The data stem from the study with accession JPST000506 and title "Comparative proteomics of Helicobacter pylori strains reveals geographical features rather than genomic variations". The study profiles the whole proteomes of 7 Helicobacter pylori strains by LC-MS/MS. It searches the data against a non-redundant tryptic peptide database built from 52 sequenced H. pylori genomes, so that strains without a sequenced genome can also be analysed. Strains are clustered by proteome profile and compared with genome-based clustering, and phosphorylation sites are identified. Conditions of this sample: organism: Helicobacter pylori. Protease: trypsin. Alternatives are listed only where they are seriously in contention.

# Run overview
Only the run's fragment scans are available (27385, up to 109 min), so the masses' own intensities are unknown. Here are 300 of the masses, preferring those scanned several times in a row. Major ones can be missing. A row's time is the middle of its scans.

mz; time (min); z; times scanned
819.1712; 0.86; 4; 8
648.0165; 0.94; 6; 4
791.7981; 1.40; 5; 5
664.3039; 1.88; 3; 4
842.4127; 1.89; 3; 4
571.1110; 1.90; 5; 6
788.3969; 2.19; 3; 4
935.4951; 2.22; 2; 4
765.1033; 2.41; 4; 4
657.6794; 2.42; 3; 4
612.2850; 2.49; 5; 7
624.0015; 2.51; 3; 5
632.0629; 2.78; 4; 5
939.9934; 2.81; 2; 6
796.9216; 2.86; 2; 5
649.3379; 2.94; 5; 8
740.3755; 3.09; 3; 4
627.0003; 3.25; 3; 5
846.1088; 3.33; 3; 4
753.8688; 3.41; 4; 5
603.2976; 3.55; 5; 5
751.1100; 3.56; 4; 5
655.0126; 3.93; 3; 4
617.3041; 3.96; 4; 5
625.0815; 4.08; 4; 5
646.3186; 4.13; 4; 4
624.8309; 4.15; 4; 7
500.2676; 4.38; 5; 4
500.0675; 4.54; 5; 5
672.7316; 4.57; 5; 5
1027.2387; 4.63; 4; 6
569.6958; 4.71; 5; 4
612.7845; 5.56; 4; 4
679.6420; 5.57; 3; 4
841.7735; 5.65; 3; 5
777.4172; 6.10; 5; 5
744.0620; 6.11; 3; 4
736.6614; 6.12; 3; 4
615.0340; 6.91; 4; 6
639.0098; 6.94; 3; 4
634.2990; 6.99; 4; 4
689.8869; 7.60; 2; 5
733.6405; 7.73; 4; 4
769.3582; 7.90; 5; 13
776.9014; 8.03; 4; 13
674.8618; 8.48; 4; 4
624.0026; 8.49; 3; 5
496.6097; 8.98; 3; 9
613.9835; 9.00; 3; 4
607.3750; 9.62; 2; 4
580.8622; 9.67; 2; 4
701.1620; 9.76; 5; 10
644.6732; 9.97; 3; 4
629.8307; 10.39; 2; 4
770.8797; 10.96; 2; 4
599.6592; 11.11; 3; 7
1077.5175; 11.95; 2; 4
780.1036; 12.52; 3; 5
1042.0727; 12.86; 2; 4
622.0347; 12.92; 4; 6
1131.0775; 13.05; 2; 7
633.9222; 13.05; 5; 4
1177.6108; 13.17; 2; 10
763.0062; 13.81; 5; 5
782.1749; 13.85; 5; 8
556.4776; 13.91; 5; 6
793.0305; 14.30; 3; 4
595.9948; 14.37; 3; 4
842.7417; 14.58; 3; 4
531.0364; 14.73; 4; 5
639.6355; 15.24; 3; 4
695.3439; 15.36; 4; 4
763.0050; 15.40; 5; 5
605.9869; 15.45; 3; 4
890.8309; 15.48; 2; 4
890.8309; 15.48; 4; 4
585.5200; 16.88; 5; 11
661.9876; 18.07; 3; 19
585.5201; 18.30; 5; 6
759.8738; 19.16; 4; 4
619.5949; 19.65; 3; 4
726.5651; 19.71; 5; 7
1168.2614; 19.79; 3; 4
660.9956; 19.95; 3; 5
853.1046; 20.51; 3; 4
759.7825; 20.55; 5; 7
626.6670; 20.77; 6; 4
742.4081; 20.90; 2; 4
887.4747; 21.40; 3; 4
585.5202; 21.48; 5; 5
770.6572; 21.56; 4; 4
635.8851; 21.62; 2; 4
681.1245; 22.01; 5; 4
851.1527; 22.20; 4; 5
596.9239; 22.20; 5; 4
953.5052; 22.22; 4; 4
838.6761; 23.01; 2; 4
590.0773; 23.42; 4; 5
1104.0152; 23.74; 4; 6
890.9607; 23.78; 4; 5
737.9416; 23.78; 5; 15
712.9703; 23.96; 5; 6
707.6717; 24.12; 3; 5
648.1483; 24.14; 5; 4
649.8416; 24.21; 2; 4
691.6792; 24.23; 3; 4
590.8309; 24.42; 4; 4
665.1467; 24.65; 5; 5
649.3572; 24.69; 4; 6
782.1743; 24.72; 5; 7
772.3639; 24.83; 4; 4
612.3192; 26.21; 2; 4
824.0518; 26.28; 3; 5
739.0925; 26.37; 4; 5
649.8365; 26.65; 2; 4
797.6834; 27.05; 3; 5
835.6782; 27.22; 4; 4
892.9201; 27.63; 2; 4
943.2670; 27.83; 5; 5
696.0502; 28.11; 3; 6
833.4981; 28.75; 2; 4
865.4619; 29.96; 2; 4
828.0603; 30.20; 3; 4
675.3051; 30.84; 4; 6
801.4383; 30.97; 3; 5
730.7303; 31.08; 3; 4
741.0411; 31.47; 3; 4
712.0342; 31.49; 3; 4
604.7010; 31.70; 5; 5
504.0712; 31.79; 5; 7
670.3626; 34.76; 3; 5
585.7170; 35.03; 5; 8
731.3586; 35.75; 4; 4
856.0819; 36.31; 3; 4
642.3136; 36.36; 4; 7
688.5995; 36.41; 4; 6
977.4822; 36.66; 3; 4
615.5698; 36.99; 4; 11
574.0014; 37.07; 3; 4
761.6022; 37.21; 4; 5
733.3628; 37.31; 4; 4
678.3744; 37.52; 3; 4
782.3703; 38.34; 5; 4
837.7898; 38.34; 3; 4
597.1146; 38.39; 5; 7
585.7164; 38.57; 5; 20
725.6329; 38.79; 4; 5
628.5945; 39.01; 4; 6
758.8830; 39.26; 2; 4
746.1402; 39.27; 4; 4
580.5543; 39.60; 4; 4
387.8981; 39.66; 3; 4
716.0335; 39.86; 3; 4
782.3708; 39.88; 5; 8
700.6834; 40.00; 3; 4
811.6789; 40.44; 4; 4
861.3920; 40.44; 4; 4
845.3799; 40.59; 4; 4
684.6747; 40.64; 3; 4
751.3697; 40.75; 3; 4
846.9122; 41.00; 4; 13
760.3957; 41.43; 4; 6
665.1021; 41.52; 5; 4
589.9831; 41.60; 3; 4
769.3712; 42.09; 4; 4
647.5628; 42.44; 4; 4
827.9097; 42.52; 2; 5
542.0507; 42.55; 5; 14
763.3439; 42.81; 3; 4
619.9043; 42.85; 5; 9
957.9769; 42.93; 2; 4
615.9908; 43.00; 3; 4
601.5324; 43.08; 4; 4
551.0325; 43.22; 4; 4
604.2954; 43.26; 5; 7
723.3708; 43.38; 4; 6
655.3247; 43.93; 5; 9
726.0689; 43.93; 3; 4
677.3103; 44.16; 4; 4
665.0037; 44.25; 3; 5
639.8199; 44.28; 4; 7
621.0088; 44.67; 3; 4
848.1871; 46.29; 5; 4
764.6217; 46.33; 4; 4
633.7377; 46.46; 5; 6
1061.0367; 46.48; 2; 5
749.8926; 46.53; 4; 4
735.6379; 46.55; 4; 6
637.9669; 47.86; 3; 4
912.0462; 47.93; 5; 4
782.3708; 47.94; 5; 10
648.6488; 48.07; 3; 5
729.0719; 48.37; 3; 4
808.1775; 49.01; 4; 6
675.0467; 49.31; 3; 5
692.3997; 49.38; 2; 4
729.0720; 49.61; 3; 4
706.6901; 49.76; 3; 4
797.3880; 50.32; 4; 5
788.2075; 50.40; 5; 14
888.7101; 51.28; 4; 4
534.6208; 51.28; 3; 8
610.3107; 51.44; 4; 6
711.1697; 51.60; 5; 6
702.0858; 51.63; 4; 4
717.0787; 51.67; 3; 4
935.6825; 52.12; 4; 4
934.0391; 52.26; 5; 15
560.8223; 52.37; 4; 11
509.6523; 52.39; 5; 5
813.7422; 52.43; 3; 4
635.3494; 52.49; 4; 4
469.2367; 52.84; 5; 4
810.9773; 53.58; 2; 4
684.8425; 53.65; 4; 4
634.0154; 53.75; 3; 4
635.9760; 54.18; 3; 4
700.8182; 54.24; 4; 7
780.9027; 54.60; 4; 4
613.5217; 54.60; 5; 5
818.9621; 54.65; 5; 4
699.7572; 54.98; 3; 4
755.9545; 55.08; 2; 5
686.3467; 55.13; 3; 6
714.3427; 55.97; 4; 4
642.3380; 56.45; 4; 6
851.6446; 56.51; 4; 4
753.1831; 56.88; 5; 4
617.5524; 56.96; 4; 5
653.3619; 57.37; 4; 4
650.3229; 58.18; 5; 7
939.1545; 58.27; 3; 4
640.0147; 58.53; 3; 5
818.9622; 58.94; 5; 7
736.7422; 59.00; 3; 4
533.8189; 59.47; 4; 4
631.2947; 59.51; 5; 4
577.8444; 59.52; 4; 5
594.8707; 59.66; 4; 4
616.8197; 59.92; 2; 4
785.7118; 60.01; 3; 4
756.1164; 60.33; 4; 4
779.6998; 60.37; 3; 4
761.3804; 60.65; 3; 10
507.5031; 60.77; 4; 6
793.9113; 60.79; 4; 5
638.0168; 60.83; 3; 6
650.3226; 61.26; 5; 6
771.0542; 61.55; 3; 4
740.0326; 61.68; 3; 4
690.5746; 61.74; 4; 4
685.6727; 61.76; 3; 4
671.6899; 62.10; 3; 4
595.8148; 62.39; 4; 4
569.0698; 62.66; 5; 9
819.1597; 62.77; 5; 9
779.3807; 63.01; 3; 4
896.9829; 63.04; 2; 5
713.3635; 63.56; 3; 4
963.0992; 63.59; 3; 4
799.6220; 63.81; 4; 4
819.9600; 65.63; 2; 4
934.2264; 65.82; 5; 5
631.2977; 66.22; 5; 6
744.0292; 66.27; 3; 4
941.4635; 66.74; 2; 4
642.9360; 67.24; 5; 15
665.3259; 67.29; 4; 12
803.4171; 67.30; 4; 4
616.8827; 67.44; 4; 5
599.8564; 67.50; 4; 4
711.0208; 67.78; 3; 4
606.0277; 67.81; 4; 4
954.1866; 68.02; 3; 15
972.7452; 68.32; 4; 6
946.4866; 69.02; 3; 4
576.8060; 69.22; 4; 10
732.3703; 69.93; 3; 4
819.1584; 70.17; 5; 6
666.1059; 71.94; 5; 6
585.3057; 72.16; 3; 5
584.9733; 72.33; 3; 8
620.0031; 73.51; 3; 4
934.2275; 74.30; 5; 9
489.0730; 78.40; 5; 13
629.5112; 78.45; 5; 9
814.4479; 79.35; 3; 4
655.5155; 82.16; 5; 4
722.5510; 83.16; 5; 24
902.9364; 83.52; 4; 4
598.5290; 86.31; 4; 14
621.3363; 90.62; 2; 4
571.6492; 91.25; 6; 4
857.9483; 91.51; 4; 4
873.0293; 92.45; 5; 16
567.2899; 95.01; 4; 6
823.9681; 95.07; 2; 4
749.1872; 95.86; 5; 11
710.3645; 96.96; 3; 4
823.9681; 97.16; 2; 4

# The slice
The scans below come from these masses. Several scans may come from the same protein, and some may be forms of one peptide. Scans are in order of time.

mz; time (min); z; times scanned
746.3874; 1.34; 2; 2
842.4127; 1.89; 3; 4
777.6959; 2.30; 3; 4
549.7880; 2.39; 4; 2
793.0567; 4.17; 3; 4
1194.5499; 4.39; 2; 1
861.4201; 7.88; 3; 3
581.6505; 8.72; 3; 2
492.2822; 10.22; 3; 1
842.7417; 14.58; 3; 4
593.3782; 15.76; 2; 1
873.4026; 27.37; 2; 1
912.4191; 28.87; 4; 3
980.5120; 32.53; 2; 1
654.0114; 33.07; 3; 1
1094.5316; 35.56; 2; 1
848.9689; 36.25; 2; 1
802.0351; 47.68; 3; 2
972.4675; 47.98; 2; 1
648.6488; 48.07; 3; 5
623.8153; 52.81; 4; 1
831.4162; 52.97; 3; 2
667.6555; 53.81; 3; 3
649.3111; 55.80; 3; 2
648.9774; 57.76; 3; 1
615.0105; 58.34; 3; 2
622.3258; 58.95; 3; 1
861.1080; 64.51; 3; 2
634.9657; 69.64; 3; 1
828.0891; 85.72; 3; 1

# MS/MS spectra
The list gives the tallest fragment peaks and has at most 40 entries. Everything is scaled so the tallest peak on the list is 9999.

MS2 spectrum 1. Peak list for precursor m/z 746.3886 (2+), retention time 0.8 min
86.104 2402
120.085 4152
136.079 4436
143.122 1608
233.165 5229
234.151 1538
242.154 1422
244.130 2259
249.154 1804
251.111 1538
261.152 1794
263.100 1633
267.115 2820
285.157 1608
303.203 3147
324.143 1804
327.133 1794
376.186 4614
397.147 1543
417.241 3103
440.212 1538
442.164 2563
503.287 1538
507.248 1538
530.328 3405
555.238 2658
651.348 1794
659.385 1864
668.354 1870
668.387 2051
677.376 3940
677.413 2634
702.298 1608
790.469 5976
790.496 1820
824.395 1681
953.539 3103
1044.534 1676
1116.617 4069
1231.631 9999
Top hit: LFDYYLFLNGVK
Conf.: almost certain, 99%
Lower-ranked matches: none found
From: Uncharacterized protein (AM496_00225, A0ABD4B8Y1)
Annotation: 233.165 -> a2, 285.157 -> internal LNG, 303.203 -> y3, 376.186 -> b3, 417.241 -> y4, 530.328 -> y5, 790.469 -> y7, 953.539 -> y8, 1116.617 -> y9, 1231.631 -> y10

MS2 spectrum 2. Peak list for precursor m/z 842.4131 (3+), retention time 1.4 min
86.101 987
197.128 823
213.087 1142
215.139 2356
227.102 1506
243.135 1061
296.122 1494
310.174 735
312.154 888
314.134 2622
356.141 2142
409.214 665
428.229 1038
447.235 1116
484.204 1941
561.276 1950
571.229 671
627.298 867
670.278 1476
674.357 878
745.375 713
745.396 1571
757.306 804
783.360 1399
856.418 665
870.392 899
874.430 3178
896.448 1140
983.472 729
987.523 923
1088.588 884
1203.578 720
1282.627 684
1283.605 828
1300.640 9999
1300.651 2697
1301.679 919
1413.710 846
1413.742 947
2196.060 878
Top hit: ELSPEEQWLLPDTIEAINHYK
Conf.: almost certain, 99%
Lower-ranked matches: none found
From: Isocitrate dehydrogenase [NADP] (icd, P56063)
Annotation: 213.087 -> internal PD, 215.139 -> a2, 227.102 -> internal PE, 243.135 -> b2, 296.122 -> internal SPE-18, 310.174 -> y2, 312.154 -> b3-18, 314.134 -> internal SPE, 356.141 -> internal PEE, 409.214 -> b4-18, 428.229 -> internal QWL, 447.235 -> y3, 484.204 -> internal PEEQ, 561.276 -> y4, 627.298 -> internal PDTIEA, 670.278 -> internal PEEQW, 674.357 -> y5, 745.396 -> y6, 783.360 -> internal PEEQWL, 856.418 -> y7-18, 874.430 -> y7, 987.523 -> y8, 1088.588 -> y9, 1203.578 -> y10, 1282.627 -> y11-18, 1283.605 -> y11-17, 1300.651 -> y11, 1413.742 -> y12, 2196.060 -> y18

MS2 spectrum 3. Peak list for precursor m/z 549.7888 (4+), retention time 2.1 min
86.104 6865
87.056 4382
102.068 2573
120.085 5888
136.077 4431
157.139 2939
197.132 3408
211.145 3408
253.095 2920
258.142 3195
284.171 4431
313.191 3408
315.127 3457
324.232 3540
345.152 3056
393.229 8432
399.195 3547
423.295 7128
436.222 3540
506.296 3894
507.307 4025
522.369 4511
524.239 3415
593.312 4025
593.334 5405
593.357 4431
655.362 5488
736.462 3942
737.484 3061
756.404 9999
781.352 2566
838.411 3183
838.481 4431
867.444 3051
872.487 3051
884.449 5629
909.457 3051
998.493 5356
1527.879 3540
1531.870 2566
Top hit: VPLLVVDVWEHAYYIDHK
Conf.: highly likely, 90%
Lower-ranked matches: none found
From: Superoxide dismutase [Fe] (sodB, P43312)
Annotation: 136.077 -> immonium Y, 197.132 -> b2, 284.171 -> y2, 324.232 -> internal PLL, 399.195 -> y3, 423.295 -> b4, 522.369 -> b5, 736.462 -> b7, 838.411 -> y6, 909.457 -> y7

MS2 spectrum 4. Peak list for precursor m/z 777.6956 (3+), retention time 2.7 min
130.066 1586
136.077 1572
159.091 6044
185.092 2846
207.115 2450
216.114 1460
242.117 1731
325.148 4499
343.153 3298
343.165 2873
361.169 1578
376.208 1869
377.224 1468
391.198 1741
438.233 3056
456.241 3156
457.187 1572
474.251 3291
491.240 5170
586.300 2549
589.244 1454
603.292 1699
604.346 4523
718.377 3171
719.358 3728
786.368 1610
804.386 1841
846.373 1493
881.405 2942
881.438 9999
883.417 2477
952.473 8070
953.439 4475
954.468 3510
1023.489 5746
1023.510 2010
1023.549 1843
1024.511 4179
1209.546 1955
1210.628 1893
Top hit: SATTLFGSGWNWAAYNLDTQK
Conf.: highly likely, 90%
Lower-ranked matches: none found
From: Superoxide dismutase [Fe] (sodB, P43312)
Annotation: 136.077 -> immonium Y, 159.091 -> immonium W, 242.117 -> b3-18, 343.165 -> b4-18, 361.169 -> b4, 391.198 -> internal YNL, 456.241 -> b5-18, 474.251 -> b5, 491.240 -> y4, 718.377 -> y6, 804.386 -> b9-18, 881.438 -> y7, 952.473 -> y8, 1023.510 -> y9

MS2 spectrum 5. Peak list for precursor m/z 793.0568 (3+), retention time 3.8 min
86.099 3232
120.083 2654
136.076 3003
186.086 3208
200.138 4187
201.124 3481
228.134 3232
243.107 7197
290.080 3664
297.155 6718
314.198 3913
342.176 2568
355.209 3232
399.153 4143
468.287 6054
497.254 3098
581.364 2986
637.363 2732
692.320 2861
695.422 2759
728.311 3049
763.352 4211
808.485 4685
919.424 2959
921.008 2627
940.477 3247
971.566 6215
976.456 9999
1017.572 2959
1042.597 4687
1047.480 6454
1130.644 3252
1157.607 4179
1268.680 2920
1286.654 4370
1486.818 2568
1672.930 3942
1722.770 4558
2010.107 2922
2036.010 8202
Top hit: ANGVSLIFC[Carbamidomethyl]EEDAYLNILHAK
Conf.: highly likely, 90%
Lower-ranked matches: none found
From: DUF5644 domain-containing protein (HGK51_02260, A0ABD7CCE0)
Annotation: 86.099 -> immonium L/I, 120.083 -> immonium F, 136.076 -> immonium Y, 186.086 -> b2, 200.138 -> y2-18, 201.124 -> y2-17, 228.134 -> internal LN, 243.107 -> b3, 290.080 -> internal C[Carbamidomethyl]E, 342.176 -> b4, 355.209 -> y3, 468.287 -> y4, 581.364 -> y5, 637.363 -> b7-18, 695.422 -> y6, 808.485 -> y7, 971.566 -> y8, 1042.597 -> y9, 1157.607 -> y10, 1268.680 -> y11-18, 1286.654 -> y11, 2036.010 -> y17

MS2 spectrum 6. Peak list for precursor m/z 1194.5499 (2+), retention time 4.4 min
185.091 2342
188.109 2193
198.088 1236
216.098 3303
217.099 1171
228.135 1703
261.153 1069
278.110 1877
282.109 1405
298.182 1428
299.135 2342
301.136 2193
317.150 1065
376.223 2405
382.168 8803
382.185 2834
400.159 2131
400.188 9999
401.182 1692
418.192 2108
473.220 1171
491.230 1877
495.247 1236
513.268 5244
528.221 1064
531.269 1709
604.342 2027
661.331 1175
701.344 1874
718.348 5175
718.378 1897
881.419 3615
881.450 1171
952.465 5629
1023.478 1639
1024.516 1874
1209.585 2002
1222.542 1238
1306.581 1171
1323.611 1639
Compared with scan 4, the neutral mass is about 57.02 Da heavier. Shared peaks include that scan's y6, y7 and y8. Moved by the same mass: that scan's b4 to 418.192, b5 to 531.269.
Top hit: [Carbamidomethyl]-SATTLFGSGWNWAAYNLDTQK
Conf.: more likely than not, 75%
Lower-ranked matches: none found
From: Superoxide dismutase [Fe] (sodB, P43312), if the peptide is right
Annotation: 198.088 -> b2-18, 216.098 -> b2, 228.135 -> internal NL, 299.135 -> b3-18, 317.150 -> b3, 376.223 -> y3, 400.188 -> b4-18, 418.192 -> b4, 513.268 -> b5-18, 531.269 -> b5, 604.342 -> y5, 701.344 -> y6-17, 718.378 -> y6, 881.450 -> y7, 952.465 -> y8, 1209.585 -> y10, 1306.581 -> y11-17, 1323.611 -> y11

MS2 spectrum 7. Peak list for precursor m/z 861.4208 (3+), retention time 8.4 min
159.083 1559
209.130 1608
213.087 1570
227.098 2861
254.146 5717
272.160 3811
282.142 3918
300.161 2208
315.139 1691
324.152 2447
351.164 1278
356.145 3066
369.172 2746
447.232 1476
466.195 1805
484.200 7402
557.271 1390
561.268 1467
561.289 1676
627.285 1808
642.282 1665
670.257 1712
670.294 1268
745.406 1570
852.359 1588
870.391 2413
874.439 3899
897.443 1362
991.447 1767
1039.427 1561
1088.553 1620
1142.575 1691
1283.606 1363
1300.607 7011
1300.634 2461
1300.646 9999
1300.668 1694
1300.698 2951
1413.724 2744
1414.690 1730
Top hit: [Carbamidomethyl]-ELSPEEQWLLPDTIEAINHYK
Conf.: less likely, 20%
Lower-ranked matches: E[Carbamidomethyl]LSPEEQWLLPDTIEAINHYK (less likely, 15%)
The fragments leave the site open.
From: Isocitrate dehydrogenase [NADP] (icd, P56063), if the peptide is right
Annotation for the first candidate: 213.087 -> internal PD, 272.160 -> a2, 282.142 -> b2-18, 300.161 -> b2, 356.145 -> internal PEE, 369.172 -> b3-18, 447.232 -> y3, 484.200 -> internal PEEQ, 557.271 -> internal EQWL, 561.268 -> y4, 745.406 -> y6, 852.359 -> b7-18, 870.391 -> b7, 874.439 -> y7, 1039.427 -> b8-17, 1088.553 -> y9, 1283.606 -> y11-17, 1300.646 -> y11, 1413.724 -> y12

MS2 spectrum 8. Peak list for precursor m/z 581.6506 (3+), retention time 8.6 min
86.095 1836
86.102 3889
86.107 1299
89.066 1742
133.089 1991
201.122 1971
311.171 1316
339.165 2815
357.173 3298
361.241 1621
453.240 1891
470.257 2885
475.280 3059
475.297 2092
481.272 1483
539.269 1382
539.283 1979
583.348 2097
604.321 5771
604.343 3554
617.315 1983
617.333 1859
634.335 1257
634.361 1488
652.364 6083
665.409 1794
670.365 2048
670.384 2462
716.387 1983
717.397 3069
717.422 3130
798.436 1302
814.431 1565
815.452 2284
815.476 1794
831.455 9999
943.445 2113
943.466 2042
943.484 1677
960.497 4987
Top hit: QLDLISLENLENTLK
Conf.: almost certain, 99%
Lower-ranked matches: none found
From: Restriction endonuclease (BB451_05190, A0AB73RWL7)
Annotation: 86.095 -> immonium L/I, 201.122 -> internal IS, 339.165 -> b3-18, 357.173 -> b3, 361.241 -> y3, 453.240 -> b4-17, 470.257 -> b4, 475.280 -> y4, 583.348 -> b5, 604.321 -> y5, 652.364 -> b6-18, 670.384 -> b6, 717.422 -> y6, 814.431 -> y7-17, 831.455 -> y7, 943.466 -> y8-17, 960.497 -> y8

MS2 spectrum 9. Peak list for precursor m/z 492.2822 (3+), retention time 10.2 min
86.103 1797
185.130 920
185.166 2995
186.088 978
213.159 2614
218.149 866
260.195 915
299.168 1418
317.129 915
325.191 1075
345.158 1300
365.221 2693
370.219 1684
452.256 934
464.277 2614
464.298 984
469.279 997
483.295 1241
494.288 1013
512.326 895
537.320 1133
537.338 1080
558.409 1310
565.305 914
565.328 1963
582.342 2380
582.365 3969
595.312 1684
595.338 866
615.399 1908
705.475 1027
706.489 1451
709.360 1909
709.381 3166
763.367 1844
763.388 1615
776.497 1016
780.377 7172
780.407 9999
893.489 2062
Top hit: LVLANALANMVFAK
Conf.: almost certain, 99%
Lower-ranked matches: none found
From: Uncharacterized protein (AM496_00225, A0ABD4B8Y1)
Annotation: 185.130 -> internal LA, 185.166 -> a2, 186.088 -> internal AN, 213.159 -> b2, 218.149 -> y2, 299.168 -> internal LAN, 317.129 -> internal ANM, 345.158 -> internal NMV, 365.221 -> y3, 494.288 -> b5-17, 565.328 -> b6-17, 582.365 -> b6, 595.338 -> y5, 709.360 -> y6, 763.388 -> y7-17, 780.407 -> y7, 893.489 -> y8

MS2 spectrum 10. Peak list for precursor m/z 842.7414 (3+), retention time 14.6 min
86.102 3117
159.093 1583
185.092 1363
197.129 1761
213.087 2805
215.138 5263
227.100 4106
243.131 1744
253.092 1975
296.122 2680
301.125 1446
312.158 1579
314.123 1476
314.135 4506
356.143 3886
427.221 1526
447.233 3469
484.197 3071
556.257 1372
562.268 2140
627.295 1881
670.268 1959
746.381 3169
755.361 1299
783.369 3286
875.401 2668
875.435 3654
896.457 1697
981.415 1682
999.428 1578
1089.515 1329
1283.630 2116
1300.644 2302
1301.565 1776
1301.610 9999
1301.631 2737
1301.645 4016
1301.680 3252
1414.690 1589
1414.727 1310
Relative to scan 2, this peptide measures about 0.98 Da heavier. Recurring here: that scan's b2 and y3. Moved by the same mass: scan 2's y4 to 562.268, y6 to 746.381, y7 to 875.435, y11 to 1301.631, y12 to 1414.727.
Top hit: ELSPEEQWLLPDTIEAIN[Deamidated]HYK
Conf.: almost certain, 98%
Lower-ranked matches: none found
From: Isocitrate dehydrogenase [NADP] (icd, P56063)
Annotation: 159.093 -> immonium W, 215.138 -> a2, 243.131 -> b2, 296.122 -> internal SPE-18, 312.158 -> b3-18, 314.135 -> internal SPE, 356.143 -> internal PEE, 427.221 -> b4, 447.233 -> y3, 556.257 -> b5, 562.268 -> y4, 627.295 -> internal PDTIEA, 746.381 -> y6, 783.369 -> internal PEEQWL, 875.435 -> y7, 981.415 -> b8-18, 999.428 -> b8, 1283.630 -> y11-18, 1301.631 -> y11, 1414.727 -> y12

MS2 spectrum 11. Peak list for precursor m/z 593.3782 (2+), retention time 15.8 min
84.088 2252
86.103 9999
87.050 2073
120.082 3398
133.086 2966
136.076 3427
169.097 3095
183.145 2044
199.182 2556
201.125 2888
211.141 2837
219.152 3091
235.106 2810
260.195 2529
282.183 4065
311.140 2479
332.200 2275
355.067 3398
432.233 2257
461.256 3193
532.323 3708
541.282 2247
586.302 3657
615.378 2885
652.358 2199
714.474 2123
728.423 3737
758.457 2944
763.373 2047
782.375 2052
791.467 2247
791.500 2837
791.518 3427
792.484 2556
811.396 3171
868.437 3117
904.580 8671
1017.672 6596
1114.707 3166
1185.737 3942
Top hit: APLISLFIALK
Conf.: almost certain, 99%
Lower-ranked matches: none found
From: Iron(III) ABC transporter periplasmic iron-binding protein (BCM300_01602, A0A238GXI4)
Annotation: 120.082 -> immonium F, 169.097 -> b2, 260.195 -> y2, 282.183 -> b3, 791.500 -> y7, 904.580 -> y8, 1017.672 -> y9, 1114.707 -> y10

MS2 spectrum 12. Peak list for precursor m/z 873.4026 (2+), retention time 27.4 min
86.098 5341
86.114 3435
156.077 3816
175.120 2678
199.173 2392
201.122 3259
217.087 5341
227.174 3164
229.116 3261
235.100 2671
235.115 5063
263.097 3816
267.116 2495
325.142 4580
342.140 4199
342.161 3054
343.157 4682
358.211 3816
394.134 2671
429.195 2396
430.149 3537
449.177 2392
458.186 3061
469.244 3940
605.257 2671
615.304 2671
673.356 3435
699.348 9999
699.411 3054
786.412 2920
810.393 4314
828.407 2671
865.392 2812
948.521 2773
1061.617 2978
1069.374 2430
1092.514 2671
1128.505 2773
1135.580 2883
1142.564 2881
Top hit: FDLNDAEIEPFLWH
Conf.: more likely than not, 75%
Lower-ranked matches: none found
From: Iron(III) ABC transporter periplasmic iron-binding protein (BCM300_01602, A0A238GXI4), if the peptide is right
Annotation: 86.098 -> immonium L/I, 156.077 -> y1, 263.097 -> b2, 342.161 -> y2, 358.211 -> internal PFL, 429.195 -> internal DAEI, 458.186 -> internal DLND, 605.257 -> b5, 699.348 -> y5, 810.393 -> y6-18, 828.407 -> y6

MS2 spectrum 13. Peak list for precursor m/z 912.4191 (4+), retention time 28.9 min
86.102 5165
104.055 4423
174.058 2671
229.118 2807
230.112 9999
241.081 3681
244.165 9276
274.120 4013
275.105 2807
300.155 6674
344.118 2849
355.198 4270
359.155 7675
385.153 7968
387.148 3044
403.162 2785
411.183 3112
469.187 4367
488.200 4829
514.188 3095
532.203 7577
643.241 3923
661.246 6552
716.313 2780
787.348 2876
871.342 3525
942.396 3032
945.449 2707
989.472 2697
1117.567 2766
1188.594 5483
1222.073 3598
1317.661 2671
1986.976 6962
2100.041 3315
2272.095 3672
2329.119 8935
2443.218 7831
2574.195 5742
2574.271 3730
Top hit: [Acetyl]-MTQEELDALMNGGDLENLEALEAKEETKEEPK
Conf.: almost certain, 99%
Lower-ranked matches: none found
From: Chemotaxis protein (HG562_00790, A0AAE7PHN8)
Annotation: 104.055 -> immonium M, 174.058 -> b1, 229.118 -> internal LD, 230.112 -> internal TQ, 244.165 -> y2, 275.105 -> b2, 300.155 -> internal LDA, 344.118 -> internal NGGD, 355.198 -> y3-18, 359.155 -> internal TQE, 385.153 -> b3-18, 387.148 -> internal QEE, 403.162 -> b3, 514.188 -> b4-18, 532.203 -> b4, 643.241 -> b5-18, 661.246 -> b5, 871.342 -> b7-18, 942.396 -> b8-18, 989.472 -> y8, 1117.567 -> y9, 1188.594 -> y10, 1222.073 -> y22^2, 1317.661 -> y11, 1986.976 -> y17, 2100.041 -> y18, 2272.095 -> y20, 2329.119 -> y21, 2443.218 -> y22, 2574.195 -> y23

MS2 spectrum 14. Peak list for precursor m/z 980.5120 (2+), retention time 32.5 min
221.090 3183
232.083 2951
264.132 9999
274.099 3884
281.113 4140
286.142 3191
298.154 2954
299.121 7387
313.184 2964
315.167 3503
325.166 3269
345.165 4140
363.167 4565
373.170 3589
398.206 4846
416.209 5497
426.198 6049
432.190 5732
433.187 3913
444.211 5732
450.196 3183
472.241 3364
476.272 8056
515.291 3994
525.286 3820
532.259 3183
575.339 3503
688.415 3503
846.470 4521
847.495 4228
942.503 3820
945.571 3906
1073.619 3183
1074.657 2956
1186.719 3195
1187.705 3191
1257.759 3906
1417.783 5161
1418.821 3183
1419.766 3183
Top hit: TGDGLVC[Carbamidomethyl]ALQVSALVLESK
Conf.: almost certain, 99%
Lower-ranked matches: none found
From: Phosphoglucosamine mutase (glmM, P25177)
Annotation: 274.099 -> b3, 286.142 -> internal DGL, 315.167 -> internal QVS, 426.198 -> b5-18, 444.211 -> b5, 476.272 -> y4, 575.339 -> y5, 688.415 -> y6, 945.571 -> y9, 1073.619 -> y10, 1186.719 -> y11, 1257.759 -> y12, 1417.783 -> y13

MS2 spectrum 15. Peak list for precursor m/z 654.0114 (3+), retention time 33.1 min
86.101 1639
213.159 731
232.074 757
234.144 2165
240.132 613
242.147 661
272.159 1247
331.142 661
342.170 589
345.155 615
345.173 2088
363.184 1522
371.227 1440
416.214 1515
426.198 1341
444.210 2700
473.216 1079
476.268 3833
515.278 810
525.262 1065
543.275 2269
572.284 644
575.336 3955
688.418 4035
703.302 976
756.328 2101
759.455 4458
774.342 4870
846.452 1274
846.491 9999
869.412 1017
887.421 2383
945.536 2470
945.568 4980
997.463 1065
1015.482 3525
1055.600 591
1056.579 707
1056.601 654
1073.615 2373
The same neutral mass as scan 14, in a different charge state. Shared peaks include scan 14's b5, y4, y5, y6, y9 and y10.
Top hit: TGDGLVC[Carbamidomethyl]ALQVSALVLESK
Conf.: almost certain, 99%
Lower-ranked matches: none found
From: Phosphoglucosamine mutase (glmM, P25177)
Annotation: 213.159 -> internal LV, 232.074 -> internal C[Carbamidomethyl]A, 234.144 -> y2, 242.147 -> internal LQ, 272.159 -> internal SAL, 331.142 -> internal VC[Carbamidomethyl]A, 345.155 -> internal C[Carbamidomethyl]AL, 345.173 -> y3-18, 363.184 -> y3, 371.227 -> y7-18^2, 416.214 -> a5, 426.198 -> b5-18, 444.210 -> b5, 473.216 -> internal C[Carbamidomethyl]ALQ, 476.268 -> y4, 515.278 -> a6, 525.262 -> b6-18, 543.275 -> b6, 575.336 -> y5, 688.418 -> y6, 703.302 -> b7, 756.328 -> b8-18, 759.455 -> y7, 774.342 -> b8, 846.491 -> y8, 869.412 -> b9-18, 887.421 -> b9, 945.568 -> y9, 997.463 -> b10-18, 1015.482 -> b10, 1055.600 -> y10-18, 1056.601 -> y10-17, 1073.615 -> y10

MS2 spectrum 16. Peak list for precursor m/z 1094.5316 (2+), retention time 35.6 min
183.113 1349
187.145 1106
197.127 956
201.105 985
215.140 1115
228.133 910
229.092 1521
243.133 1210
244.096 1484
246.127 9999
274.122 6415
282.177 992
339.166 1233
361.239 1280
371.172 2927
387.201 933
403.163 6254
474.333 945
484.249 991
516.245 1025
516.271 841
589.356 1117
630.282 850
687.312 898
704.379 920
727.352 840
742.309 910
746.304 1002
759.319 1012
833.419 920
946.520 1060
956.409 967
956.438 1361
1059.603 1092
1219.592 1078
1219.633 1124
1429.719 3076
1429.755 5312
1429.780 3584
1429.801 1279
Top hit: C[Carbamidomethyl]IELNEPIC[Carbamidomethyl]ILEDDITLK
Conf.: almost certain, 99%
Lower-ranked matches: none found
From: Lipooligosaccharide 5G8 epitope biosynthesis-associated protein (Lex2B) (B0X41_02535, A0AB36KMQ1)
Annotation: 187.145 -> internal IT-28, 197.127 -> internal IT-18, 215.140 -> internal IT, 228.133 -> internal LN, 243.133 -> internal IE, 246.127 -> a2, 274.122 -> b2, 361.239 -> y3, 371.172 -> internal PIC[Carbamidomethyl], 403.163 -> b3, 474.333 -> y4, 516.245 -> b4, 589.356 -> y5, 630.282 -> b5, 704.379 -> y6, 742.309 -> b6-17, 759.319 -> b6, 833.419 -> y7, 946.520 -> y8, 1059.603 -> y9, 1219.633 -> y10, 1429.755 -> y12

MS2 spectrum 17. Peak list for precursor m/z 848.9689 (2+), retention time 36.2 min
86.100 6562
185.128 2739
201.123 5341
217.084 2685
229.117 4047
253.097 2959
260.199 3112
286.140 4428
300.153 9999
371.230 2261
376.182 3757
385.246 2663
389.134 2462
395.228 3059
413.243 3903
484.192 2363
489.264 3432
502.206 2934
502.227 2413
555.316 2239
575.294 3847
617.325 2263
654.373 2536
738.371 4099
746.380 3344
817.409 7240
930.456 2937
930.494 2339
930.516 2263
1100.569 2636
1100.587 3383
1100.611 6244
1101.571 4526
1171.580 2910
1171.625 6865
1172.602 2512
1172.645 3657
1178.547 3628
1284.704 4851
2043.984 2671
Top hit: EVALLAGLIAEQLGGDK
Conf.: almost certain, 99%
Lower-ranked matches: none found
From: Ribonuclease Y (rny, O25455)
Annotation: 185.128 -> internal AL, 201.123 -> a2, 229.117 -> b2, 300.153 -> b3, 376.182 -> y4, 385.246 -> a4, 395.228 -> b4-18, 413.243 -> b4, 489.264 -> y5, 617.325 -> y6, 654.373 -> b7, 746.380 -> y7, 817.409 -> y8, 930.494 -> y9, 1100.587 -> y11, 1171.625 -> y12, 1284.704 -> y13

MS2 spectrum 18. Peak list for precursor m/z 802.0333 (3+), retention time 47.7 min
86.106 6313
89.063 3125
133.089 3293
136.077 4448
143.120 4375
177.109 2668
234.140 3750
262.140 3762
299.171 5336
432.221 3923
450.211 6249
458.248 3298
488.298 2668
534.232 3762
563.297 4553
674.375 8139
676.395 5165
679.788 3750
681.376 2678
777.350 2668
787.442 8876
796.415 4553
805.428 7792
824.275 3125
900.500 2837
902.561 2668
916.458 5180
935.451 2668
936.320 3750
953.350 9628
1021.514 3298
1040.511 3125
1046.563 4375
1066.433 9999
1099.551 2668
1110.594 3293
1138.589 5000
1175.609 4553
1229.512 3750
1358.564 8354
Top hit: NDDNIDHEIYELQEILTN[Deamidated]SK
Conf.: highly likely, 90%
Lower-ranked matches: none found
From: DUF5644 domain-containing protein (HGK51_02260, A0ABD7CCE0)
Annotation: 136.077 -> immonium Y, 234.140 -> y2, 450.211 -> y4, 458.248 -> y8-18^2, 563.297 -> y5, 676.395 -> y6, 679.788 -> b11^2, 805.428 -> y7, 916.458 -> y8-17, 936.320 -> b8-17, 953.350 -> b8, 1021.514 -> y17-18^2, 1046.563 -> y9, 1066.433 -> b9, 1175.609 -> y10, 1229.512 -> b10, 1358.564 -> b11

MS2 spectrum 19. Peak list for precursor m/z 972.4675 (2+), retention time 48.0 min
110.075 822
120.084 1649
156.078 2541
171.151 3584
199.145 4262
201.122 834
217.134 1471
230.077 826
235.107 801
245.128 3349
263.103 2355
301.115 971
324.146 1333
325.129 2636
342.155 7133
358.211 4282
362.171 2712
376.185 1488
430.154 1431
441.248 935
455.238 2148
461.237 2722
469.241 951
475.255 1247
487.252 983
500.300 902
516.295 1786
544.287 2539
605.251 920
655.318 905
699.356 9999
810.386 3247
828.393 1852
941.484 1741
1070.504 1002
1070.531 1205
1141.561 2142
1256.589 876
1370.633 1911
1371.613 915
Top hit: VVFDLNDAEIEPFLWH
Conf.: almost certain, 99%
Lower-ranked matches: none found
From: Iron(III) ABC transporter periplasmic iron-binding protein (BCM300_01602, A0A238GXI4)
Annotation: 156.078 -> y1, 171.151 -> a2, 199.145 -> b2, 217.134 -> internal PF-28, 230.077 -> internal ND, 235.107 -> internal FD-28, 245.128 -> internal PF, 263.103 -> internal FD, 301.115 -> internal NDA, 324.146 -> y2-18, 342.155 -> y2, 358.211 -> internal PFL, 362.171 -> internal VFD, 376.185 -> internal FDL, 430.154 -> internal NDAE, 455.238 -> y3, 461.237 -> b4, 475.255 -> internal VFDL, 487.252 -> internal IEPF, 544.287 -> internal PFLW, 699.356 -> y5, 810.386 -> y6-18, 828.393 -> y6, 941.484 -> y7, 1070.531 -> y8, 1141.561 -> y9, 1256.589 -> y10, 1370.633 -> y11

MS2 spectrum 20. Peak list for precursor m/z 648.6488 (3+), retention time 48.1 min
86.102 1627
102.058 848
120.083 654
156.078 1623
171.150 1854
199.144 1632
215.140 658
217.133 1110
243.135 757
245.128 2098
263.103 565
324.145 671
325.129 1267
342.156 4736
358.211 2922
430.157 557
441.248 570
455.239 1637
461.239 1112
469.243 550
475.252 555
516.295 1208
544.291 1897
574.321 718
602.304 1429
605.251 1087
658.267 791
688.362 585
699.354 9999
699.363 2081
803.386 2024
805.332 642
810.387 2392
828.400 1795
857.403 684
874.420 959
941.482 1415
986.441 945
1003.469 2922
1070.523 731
Same neutral mass as scan 19, at another charge and at about the same time. Recurring here: that scan's b4, y1, y2, y3, y5, y6, y7 and y8.
Top hit: VVFDLNDAEIEPFLWH
Conf.: almost certain, 99%
Lower-ranked matches: none found
From: Iron(III) ABC transporter periplasmic iron-binding protein (BCM300_01602, A0A238GXI4)
Annotation: 120.083 -> immonium F, 156.078 -> y1, 171.150 -> a2, 199.144 -> b2, 215.140 -> internal EI-28, 217.133 -> internal PF-28, 243.135 -> internal EI, 245.128 -> internal PF, 263.103 -> internal FD, 324.145 -> y2-18, 342.156 -> y2, 358.211 -> internal PFL, 430.157 -> internal NDAE, 455.239 -> y3, 461.239 -> b4, 475.252 -> internal VFDL, 544.291 -> internal PFLW, 574.321 -> b5, 602.304 -> y4, 688.362 -> b6, 699.363 -> y5, 803.386 -> b7, 810.387 -> y6-18, 828.400 -> y6, 857.403 -> b8-17, 874.420 -> b8, 941.482 -> y7, 986.441 -> b9-17, 1003.469 -> b9, 1070.523 -> y8

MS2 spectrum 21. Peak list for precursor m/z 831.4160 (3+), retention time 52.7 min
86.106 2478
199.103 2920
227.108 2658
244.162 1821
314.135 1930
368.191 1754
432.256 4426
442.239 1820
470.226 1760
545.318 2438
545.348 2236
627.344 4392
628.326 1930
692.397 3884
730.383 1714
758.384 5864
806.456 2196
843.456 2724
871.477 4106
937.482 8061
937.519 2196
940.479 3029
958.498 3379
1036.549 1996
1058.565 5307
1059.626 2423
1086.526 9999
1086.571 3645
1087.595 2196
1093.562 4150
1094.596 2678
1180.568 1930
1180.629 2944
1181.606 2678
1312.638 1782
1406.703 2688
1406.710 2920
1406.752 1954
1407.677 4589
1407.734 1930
Top hit: DRLLEMISQPESGVMNFLSVAR
Conf.: almost certain, 99%
Lower-ranked matches: none found
From: a variant or close relative of DUF5644 domain-containing protein (HGK51_02260, A0ABD7CCE0)
Annotation: 314.135 -> internal PES, 368.191 -> b3-17, 432.256 -> y4, 470.226 -> internal PESGV, 545.348 -> y5, 627.344 -> b5, 692.397 -> y6, 758.384 -> b6, 806.456 -> y7, 871.477 -> b7, 937.482 -> y8, 940.479 -> b8-18, 958.498 -> b8, 1036.549 -> y9, 1058.565 -> a9, 1086.571 -> b9, 1093.562 -> y10, 1180.629 -> y11, 1312.638 -> b11, 1406.710 -> y13

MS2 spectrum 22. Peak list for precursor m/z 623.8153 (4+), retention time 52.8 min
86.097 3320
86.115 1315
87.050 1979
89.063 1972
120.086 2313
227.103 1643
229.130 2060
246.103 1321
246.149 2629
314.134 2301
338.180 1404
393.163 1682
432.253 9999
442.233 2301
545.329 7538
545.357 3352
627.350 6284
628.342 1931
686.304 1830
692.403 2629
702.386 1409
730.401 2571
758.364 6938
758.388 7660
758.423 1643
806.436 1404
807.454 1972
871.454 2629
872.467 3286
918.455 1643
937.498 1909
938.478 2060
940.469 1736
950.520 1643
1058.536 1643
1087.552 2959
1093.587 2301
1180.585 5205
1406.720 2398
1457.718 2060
The same neutral mass as scan 21, in a different charge state and at about the same time. Recurring here: scan 21's b5, b6, y4, y6, y8, y10 and y13.
Top hit: DRLLEMISQPESGVMNFLSVAR
Conf.: highly likely, 90%
Lower-ranked matches: none found
From: a variant or close relative of DUF5644 domain-containing protein (HGK51_02260, A0ABD7CCE0)
Annotation: 86.097 -> immonium L/I, 227.103 -> internal PE, 229.130 -> y2-17, 314.134 -> internal PES, 393.163 -> internal MNF, 432.253 -> y4, 627.350 -> b5, 692.403 -> y6, 758.388 -> b6, 806.436 -> y7, 871.454 -> b7, 937.498 -> y8, 1093.587 -> y10, 1180.585 -> y21-17^2, 1406.720 -> y13

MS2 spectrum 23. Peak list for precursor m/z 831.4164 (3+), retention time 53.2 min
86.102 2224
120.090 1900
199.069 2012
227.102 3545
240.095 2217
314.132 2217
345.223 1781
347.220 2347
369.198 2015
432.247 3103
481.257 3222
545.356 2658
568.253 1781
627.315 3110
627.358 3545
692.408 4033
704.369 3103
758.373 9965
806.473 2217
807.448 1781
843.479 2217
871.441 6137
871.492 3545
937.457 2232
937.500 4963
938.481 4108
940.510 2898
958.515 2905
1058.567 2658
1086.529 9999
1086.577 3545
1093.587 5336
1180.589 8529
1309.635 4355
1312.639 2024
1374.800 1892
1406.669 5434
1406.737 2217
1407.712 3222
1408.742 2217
Same precursor as scan 21. Recurring here: that scan's b6, b8, b9, b11, y6, y8, y10 and y13.
Top hit: DRLLEMISQPESGVMNFLSVAR
Conf.: highly likely, 90%
Lower-ranked matches: none found
From: a variant or close relative of DUF5644 domain-containing protein (HGK51_02260, A0ABD7CCE0)
Annotation: 227.102 -> internal PE, 345.223 -> y3, 627.358 -> b5, 692.408 -> y6, 758.373 -> b6, 937.500 -> y8, 940.510 -> b8-18, 958.515 -> b8, 1058.567 -> a9, 1086.577 -> b9, 1093.587 -> y10, 1180.589 -> y21-17^2, 1309.635 -> y12, 1312.639 -> b11, 1406.737 -> y13

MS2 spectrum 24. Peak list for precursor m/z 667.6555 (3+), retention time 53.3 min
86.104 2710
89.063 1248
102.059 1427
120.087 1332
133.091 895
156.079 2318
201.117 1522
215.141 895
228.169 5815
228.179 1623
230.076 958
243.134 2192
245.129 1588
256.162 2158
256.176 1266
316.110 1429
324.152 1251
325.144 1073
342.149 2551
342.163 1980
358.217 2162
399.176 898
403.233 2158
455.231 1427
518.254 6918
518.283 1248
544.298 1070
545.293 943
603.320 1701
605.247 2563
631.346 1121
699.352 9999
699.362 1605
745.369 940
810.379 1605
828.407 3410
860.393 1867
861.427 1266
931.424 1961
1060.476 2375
Against scan 20, this peptide measures about 57.02 Da heavier. Recurring here: that scan's y1, y3, y5 and y6. Shifted by that mass: scan 20's b2 to 256.162, b4 to 518.254, b5 to 631.346, b9 to 1060.476.
Top hit: [Carbamidomethyl]-VVFDLNDAEIEPFLWH
Conf.: more likely than not, 75%
Lower-ranked matches: none found
From: Iron(III) ABC transporter periplasmic iron-binding protein (BCM300_01602, A0A238GXI4), if the peptide is right
Annotation: 156.079 -> y1, 228.169 -> a2, 256.162 -> b2, 316.110 -> internal DAE, 403.233 -> b3, 455.231 -> y3, 518.254 -> b4, 631.346 -> b5, 699.362 -> y5, 810.379 -> y6-18, 828.407 -> y6, 1060.476 -> b9

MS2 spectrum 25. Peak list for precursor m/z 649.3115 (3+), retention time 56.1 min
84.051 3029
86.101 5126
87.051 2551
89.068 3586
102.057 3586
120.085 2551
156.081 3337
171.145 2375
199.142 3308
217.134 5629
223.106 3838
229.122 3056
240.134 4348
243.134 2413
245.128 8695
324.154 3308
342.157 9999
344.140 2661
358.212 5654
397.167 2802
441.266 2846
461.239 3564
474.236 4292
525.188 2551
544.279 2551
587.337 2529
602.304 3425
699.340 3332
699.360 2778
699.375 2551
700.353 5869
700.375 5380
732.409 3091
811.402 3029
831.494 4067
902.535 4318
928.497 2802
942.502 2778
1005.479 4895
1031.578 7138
Top hit: VVFDLNDSEVEPFLWH
Conf.: highly likely, 90%
Lower-ranked matches: none found
From: a variant or close relative of Iron(III) ABC transporter periplasmic iron-binding protein (BCM300_01602, A0A238GXI4)
Annotation: 199.142 -> b2, 342.157 -> y2, 461.239 -> b4, 602.304 -> y4, 699.360 -> y5

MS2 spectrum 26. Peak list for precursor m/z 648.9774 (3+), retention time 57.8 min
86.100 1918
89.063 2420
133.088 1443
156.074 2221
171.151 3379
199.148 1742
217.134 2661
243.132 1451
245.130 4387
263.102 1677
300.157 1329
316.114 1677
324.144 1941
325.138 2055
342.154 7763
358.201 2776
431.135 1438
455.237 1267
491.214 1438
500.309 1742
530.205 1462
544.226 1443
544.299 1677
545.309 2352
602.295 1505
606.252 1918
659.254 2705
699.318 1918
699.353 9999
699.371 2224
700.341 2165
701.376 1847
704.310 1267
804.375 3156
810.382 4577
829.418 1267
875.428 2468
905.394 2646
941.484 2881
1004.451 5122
Relative to scan 20, the neutral mass is about 0.99 Da heavier. Shared peaks include that scan's b2, y1, y2, y3, y4, y5 and y7. Moved by the same mass: that scan's b7 to 804.375, b9 to 1004.451.
Top hit: VVFDLN[Deamidated]DAEIEPFLWH
Conf.: highly likely, 90%
Lower-ranked matches: none found
From: Iron(III) ABC transporter periplasmic iron-binding protein (BCM300_01602, A0A238GXI4)
Annotation: 156.074 -> y1, 171.151 -> a2, 199.148 -> b2, 243.132 -> internal EI, 263.102 -> internal FD, 316.114 -> internal DAE, 324.144 -> y2-18, 342.154 -> y2, 431.135 -> internal N[Deamidated]DAE, 455.237 -> y3, 491.214 -> internal FDLN[Deamidated], 602.295 -> y4, 699.353 -> y5, 804.375 -> b7, 810.382 -> y6-18, 941.484 -> y7, 1004.451 -> b9

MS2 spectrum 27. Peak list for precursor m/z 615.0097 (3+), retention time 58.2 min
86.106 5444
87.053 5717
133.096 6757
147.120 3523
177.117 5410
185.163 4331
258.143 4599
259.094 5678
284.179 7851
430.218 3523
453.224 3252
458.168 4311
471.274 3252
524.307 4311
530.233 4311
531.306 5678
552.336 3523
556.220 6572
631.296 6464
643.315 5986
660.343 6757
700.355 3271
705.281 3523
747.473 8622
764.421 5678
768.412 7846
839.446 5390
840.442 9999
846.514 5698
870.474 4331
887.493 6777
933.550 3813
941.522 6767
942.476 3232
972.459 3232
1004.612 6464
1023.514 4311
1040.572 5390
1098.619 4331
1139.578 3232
Top hit: unknown

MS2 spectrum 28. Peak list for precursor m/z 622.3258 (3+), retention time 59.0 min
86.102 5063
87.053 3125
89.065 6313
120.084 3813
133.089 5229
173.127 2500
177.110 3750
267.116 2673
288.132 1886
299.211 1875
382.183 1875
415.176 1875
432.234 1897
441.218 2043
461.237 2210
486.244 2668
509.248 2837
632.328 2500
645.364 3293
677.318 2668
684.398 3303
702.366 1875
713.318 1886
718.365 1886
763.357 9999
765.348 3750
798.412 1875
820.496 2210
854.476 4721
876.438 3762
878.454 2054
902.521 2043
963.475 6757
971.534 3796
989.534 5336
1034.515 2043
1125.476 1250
Top hit: [Carbamidomethyl]-SALNKIFASIMQEIDK
Conf.: less likely, 20%
Lower-ranked matches: SALNK[Carbamidomethyl]IFASIMQEIDK (less likely, 15%)
The fragments leave the site open.
From: a variant or close relative of Neuraminyllactose-binding hemagglutinin (F7218_04580, A0A1Q4MYX9), if the peptide is right
Annotation for the first candidate: 382.183 -> y6^2, 486.244 -> y4-18, 509.248 -> y9-17^2, 632.328 -> y5, 684.398 -> b6, 763.357 -> y6, 876.438 -> y7, 902.521 -> b8, 963.475 -> y8, 971.534 -> b9-18, 989.534 -> b9, 1034.515 -> y9

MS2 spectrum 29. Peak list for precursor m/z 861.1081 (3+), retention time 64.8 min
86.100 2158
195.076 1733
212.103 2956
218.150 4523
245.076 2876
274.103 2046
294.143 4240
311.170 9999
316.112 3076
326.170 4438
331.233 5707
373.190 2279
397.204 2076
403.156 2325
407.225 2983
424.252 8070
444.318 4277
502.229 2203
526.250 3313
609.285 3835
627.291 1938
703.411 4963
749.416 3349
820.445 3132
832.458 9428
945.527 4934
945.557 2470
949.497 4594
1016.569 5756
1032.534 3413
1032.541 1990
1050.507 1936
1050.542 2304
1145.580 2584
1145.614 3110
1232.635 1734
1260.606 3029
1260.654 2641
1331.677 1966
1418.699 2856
Top hit: NPVLPIDAETLSADEALEC[Carbamidomethyl]VLLAK
Conf.: almost certain, 99%
Lower-ranked matches: none found
From: Biotin synthase (bioB, O25956)
Annotation: 195.076 -> b2-17, 212.103 -> b2, 218.150 -> y2, 245.076 -> internal DE, 274.103 -> internal SAD, 294.143 -> b3-17, 311.170 -> b3, 316.112 -> internal DAE, 326.170 -> internal PID, 331.233 -> y3, 373.190 -> internal C[Carbamidomethyl]VL, 397.204 -> internal PIDA, 407.225 -> b4-17, 424.252 -> b4, 444.318 -> y4, 502.229 -> internal LEC[Carbamidomethyl]V, 526.250 -> internal PIDAE, 627.291 -> internal PIDAET, 703.411 -> y6, 749.416 -> b7, 820.445 -> b8, 832.458 -> y7, 945.557 -> y8, 949.497 -> b9, 1016.569 -> y9, 1032.534 -> b10-18, 1050.542 -> b10, 1145.614 -> y10, 1232.635 -> b12-18, 1260.654 -> y11, 1331.677 -> y12, 1418.699 -> y13

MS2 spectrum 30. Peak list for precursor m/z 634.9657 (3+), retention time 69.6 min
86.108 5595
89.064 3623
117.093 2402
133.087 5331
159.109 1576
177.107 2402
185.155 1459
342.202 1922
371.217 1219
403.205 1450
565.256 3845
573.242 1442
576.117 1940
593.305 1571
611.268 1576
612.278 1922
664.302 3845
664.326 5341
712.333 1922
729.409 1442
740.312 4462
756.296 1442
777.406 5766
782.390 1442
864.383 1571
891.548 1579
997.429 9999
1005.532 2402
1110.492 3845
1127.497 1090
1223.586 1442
Top hit: HM[Oxidation]GWVEAADLIVSAMEK
Conf.: highly likely, 85%
Lower-ranked matches: none found
From: Isocitrate dehydrogenase [NADP] (icd, P56063)
Annotation: 565.256 -> y5, 664.326 -> y6, 777.406 -> y7, 1005.532 -> y9

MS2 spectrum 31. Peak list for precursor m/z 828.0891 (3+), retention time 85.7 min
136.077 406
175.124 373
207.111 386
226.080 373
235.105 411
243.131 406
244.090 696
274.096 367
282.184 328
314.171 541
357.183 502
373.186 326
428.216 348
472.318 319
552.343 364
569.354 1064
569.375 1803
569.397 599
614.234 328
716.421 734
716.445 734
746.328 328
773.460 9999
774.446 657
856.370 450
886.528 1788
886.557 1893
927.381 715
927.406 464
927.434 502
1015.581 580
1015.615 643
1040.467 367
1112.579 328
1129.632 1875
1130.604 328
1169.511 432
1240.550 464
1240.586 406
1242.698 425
Top hit: YAYSELEALEAINEIGFPAIIR
Conf.: almost certain, 99%
Lower-ranked matches: none found
From: a variant or close relative of Carbamoyl phosphate synthase large chain (carB, O25577)
Annotation: 136.077 -> immonium Y, 207.111 -> a2, 226.080 -> internal NE-18, 235.105 -> b2, 243.131 -> internal EL, 244.090 -> internal NE, 314.171 -> internal LEA, 373.186 -> internal GFPA, 428.216 -> internal EAIN, 472.318 -> y4, 552.343 -> y5-17, 569.375 -> y5, 614.234 -> b5, 716.445 -> y6, 773.460 -> y7, 856.370 -> b7, 886.557 -> y8, 927.406 -> b8, 1015.581 -> y9, 1129.632 -> y10, 1240.586 -> b11, 1242.698 -> y11

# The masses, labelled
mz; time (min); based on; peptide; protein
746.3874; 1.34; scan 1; LFDYYLFLNGVK; Uncharacterized protein (A0ABD4B8Y1)
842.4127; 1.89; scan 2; ELSPEEQWLLPDTIEAINHYK; icd
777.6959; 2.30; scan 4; SATTLFGSGWNWAAYNLDTQK; sodB
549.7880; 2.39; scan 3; VPLLVVDVWEHAYYIDHK; sodB
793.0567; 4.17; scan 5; ANGVSLIFC[Carbamidomethyl]EEDAYLNILHAK; DUF5644 domain-containing protein (A0ABD7CCE0)
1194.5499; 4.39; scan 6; [Carbamidomethyl]-SATTLFGSGWNWAAYNLDTQK (uncertain); sodB, if the peptide is right
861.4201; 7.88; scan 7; [Carbamidomethyl]-ELSPEEQWLLPDTIEAINHYK (only a guess); icd, if the peptide is right
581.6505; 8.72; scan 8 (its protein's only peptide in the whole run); QLDLISLENLENTLK; Restriction endonuclease (A0AB73RWL7) (rests on one peptide)
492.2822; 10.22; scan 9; LVLANALANMVFAK; Uncharacterized protein (A0ABD4B8Y1)
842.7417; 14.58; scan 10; ELSPEEQWLLPDTIEAIN[Deamidated]HYK; icd
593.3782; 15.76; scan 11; APLISLFIALK; Iron(III) ABC transporter periplasmic iron-binding protein (A0A238GXI4)
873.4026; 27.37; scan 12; FDLNDAEIEPFLWH (uncertain); Iron(III) ABC transporter periplasmic iron-binding protein (A0A238GXI4), if the peptide is right
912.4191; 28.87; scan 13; [Acetyl]-MTQEELDALMNGGDLENLEALEAKEETKEEPK; Chemotaxis protein (A0AAE7PHN8)
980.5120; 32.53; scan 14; TGDGLVC[Carbamidomethyl]ALQVSALVLESK; glmM
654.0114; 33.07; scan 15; TGDGLVC[Carbamidomethyl]ALQVSALVLESK; glmM
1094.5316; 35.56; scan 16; C[Carbamidomethyl]IELNEPIC[Carbamidomethyl]ILEDDITLK; Lipooligosaccharide 5G8 epitope biosynthesis-associated protein (Lex2B) (A0AB36KMQ1)
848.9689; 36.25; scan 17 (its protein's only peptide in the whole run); EVALLAGLIAEQLGGDK; rny (rests on one peptide)
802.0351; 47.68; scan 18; NDDNIDHEIYELQEILTN[Deamidated]SK; DUF5644 domain-containing protein (A0ABD7CCE0)
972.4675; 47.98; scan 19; VVFDLNDAEIEPFLWH; Iron(III) ABC transporter periplasmic iron-binding protein (A0A238GXI4)
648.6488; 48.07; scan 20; VVFDLNDAEIEPFLWH; Iron(III) ABC transporter periplasmic iron-binding protein (A0A238GXI4)
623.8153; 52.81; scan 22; DRLLEMISQPESGVMNFLSVAR; a variant or close relative of DUF5644 domain-containing protein (A0ABD7CCE0)
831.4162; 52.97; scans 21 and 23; DRLLEMISQPESGVMNFLSVAR; a variant or close relative of DUF5644 domain-containing protein (A0ABD7CCE0)
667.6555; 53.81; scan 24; [Carbamidomethyl]-VVFDLNDAEIEPFLWH (uncertain); Iron(III) ABC transporter periplasmic iron-binding protein (A0A238GXI4), if the peptide is right
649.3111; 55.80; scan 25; VVFDLNDSEVEPFLWH; a variant or close relative of Iron(III) ABC transporter periplasmic iron-binding protein (A0A238GXI4)
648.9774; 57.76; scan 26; VVFDLN[Deamidated]DAEIEPFLWH; Iron(III) ABC transporter periplasmic iron-binding protein (A0A238GXI4)
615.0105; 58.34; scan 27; no label; -
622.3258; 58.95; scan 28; [Carbamidomethyl]-SALNKIFASIMQEIDK (only a guess); a variant or close relative of Neuraminyllactose-binding hemagglutinin (A0A1Q4MYX9), if the peptide is right
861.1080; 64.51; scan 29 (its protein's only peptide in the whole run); NPVLPIDAETLSADEALEC[Carbamidomethyl]VLLAK; bioB (rests on one peptide)
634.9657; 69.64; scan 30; HM[Oxidation]GWVEAADLIVSAMEK; icd
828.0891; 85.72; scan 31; YAYSELEALEAINEIGFPAIIR; a variant or close relative of carB

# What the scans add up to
- Scans 1 and 9: 2 peptides of Uncharacterized protein (AM496_00225, A0ABD4B8Y1). These scans cover residues 40-53 and 107-118 of its 190 residues.
- Scans 2, 10 and 30: 2 peptides of Isocitrate dehydrogenase [NADP] (icd, P56063). These scans cover residues 86-106 and 375-391 of its 425 residues. Scan 7 may belong here too.
- Scans 3 and 4: 2 peptides of Superoxide dismutase [Fe] (sodB, P43312). These scans cover residues 112-132 and 150-167 of its 213 residues. Scan 6 may belong here too.
- Scans 5, 18, 21, 22 and 23: 3 peptides of DUF5644 domain-containing protein (HGK51_02260, A0ABD7CCE0) or of its close relatives.
- Scans 11, 19, 20, 25 and 26: 3 peptides of Iron(III) ABC transporter periplasmic iron-binding protein (BCM300_01602, A0A238GXI4) or of its close relatives. Scans 12 and 24 may belong here too.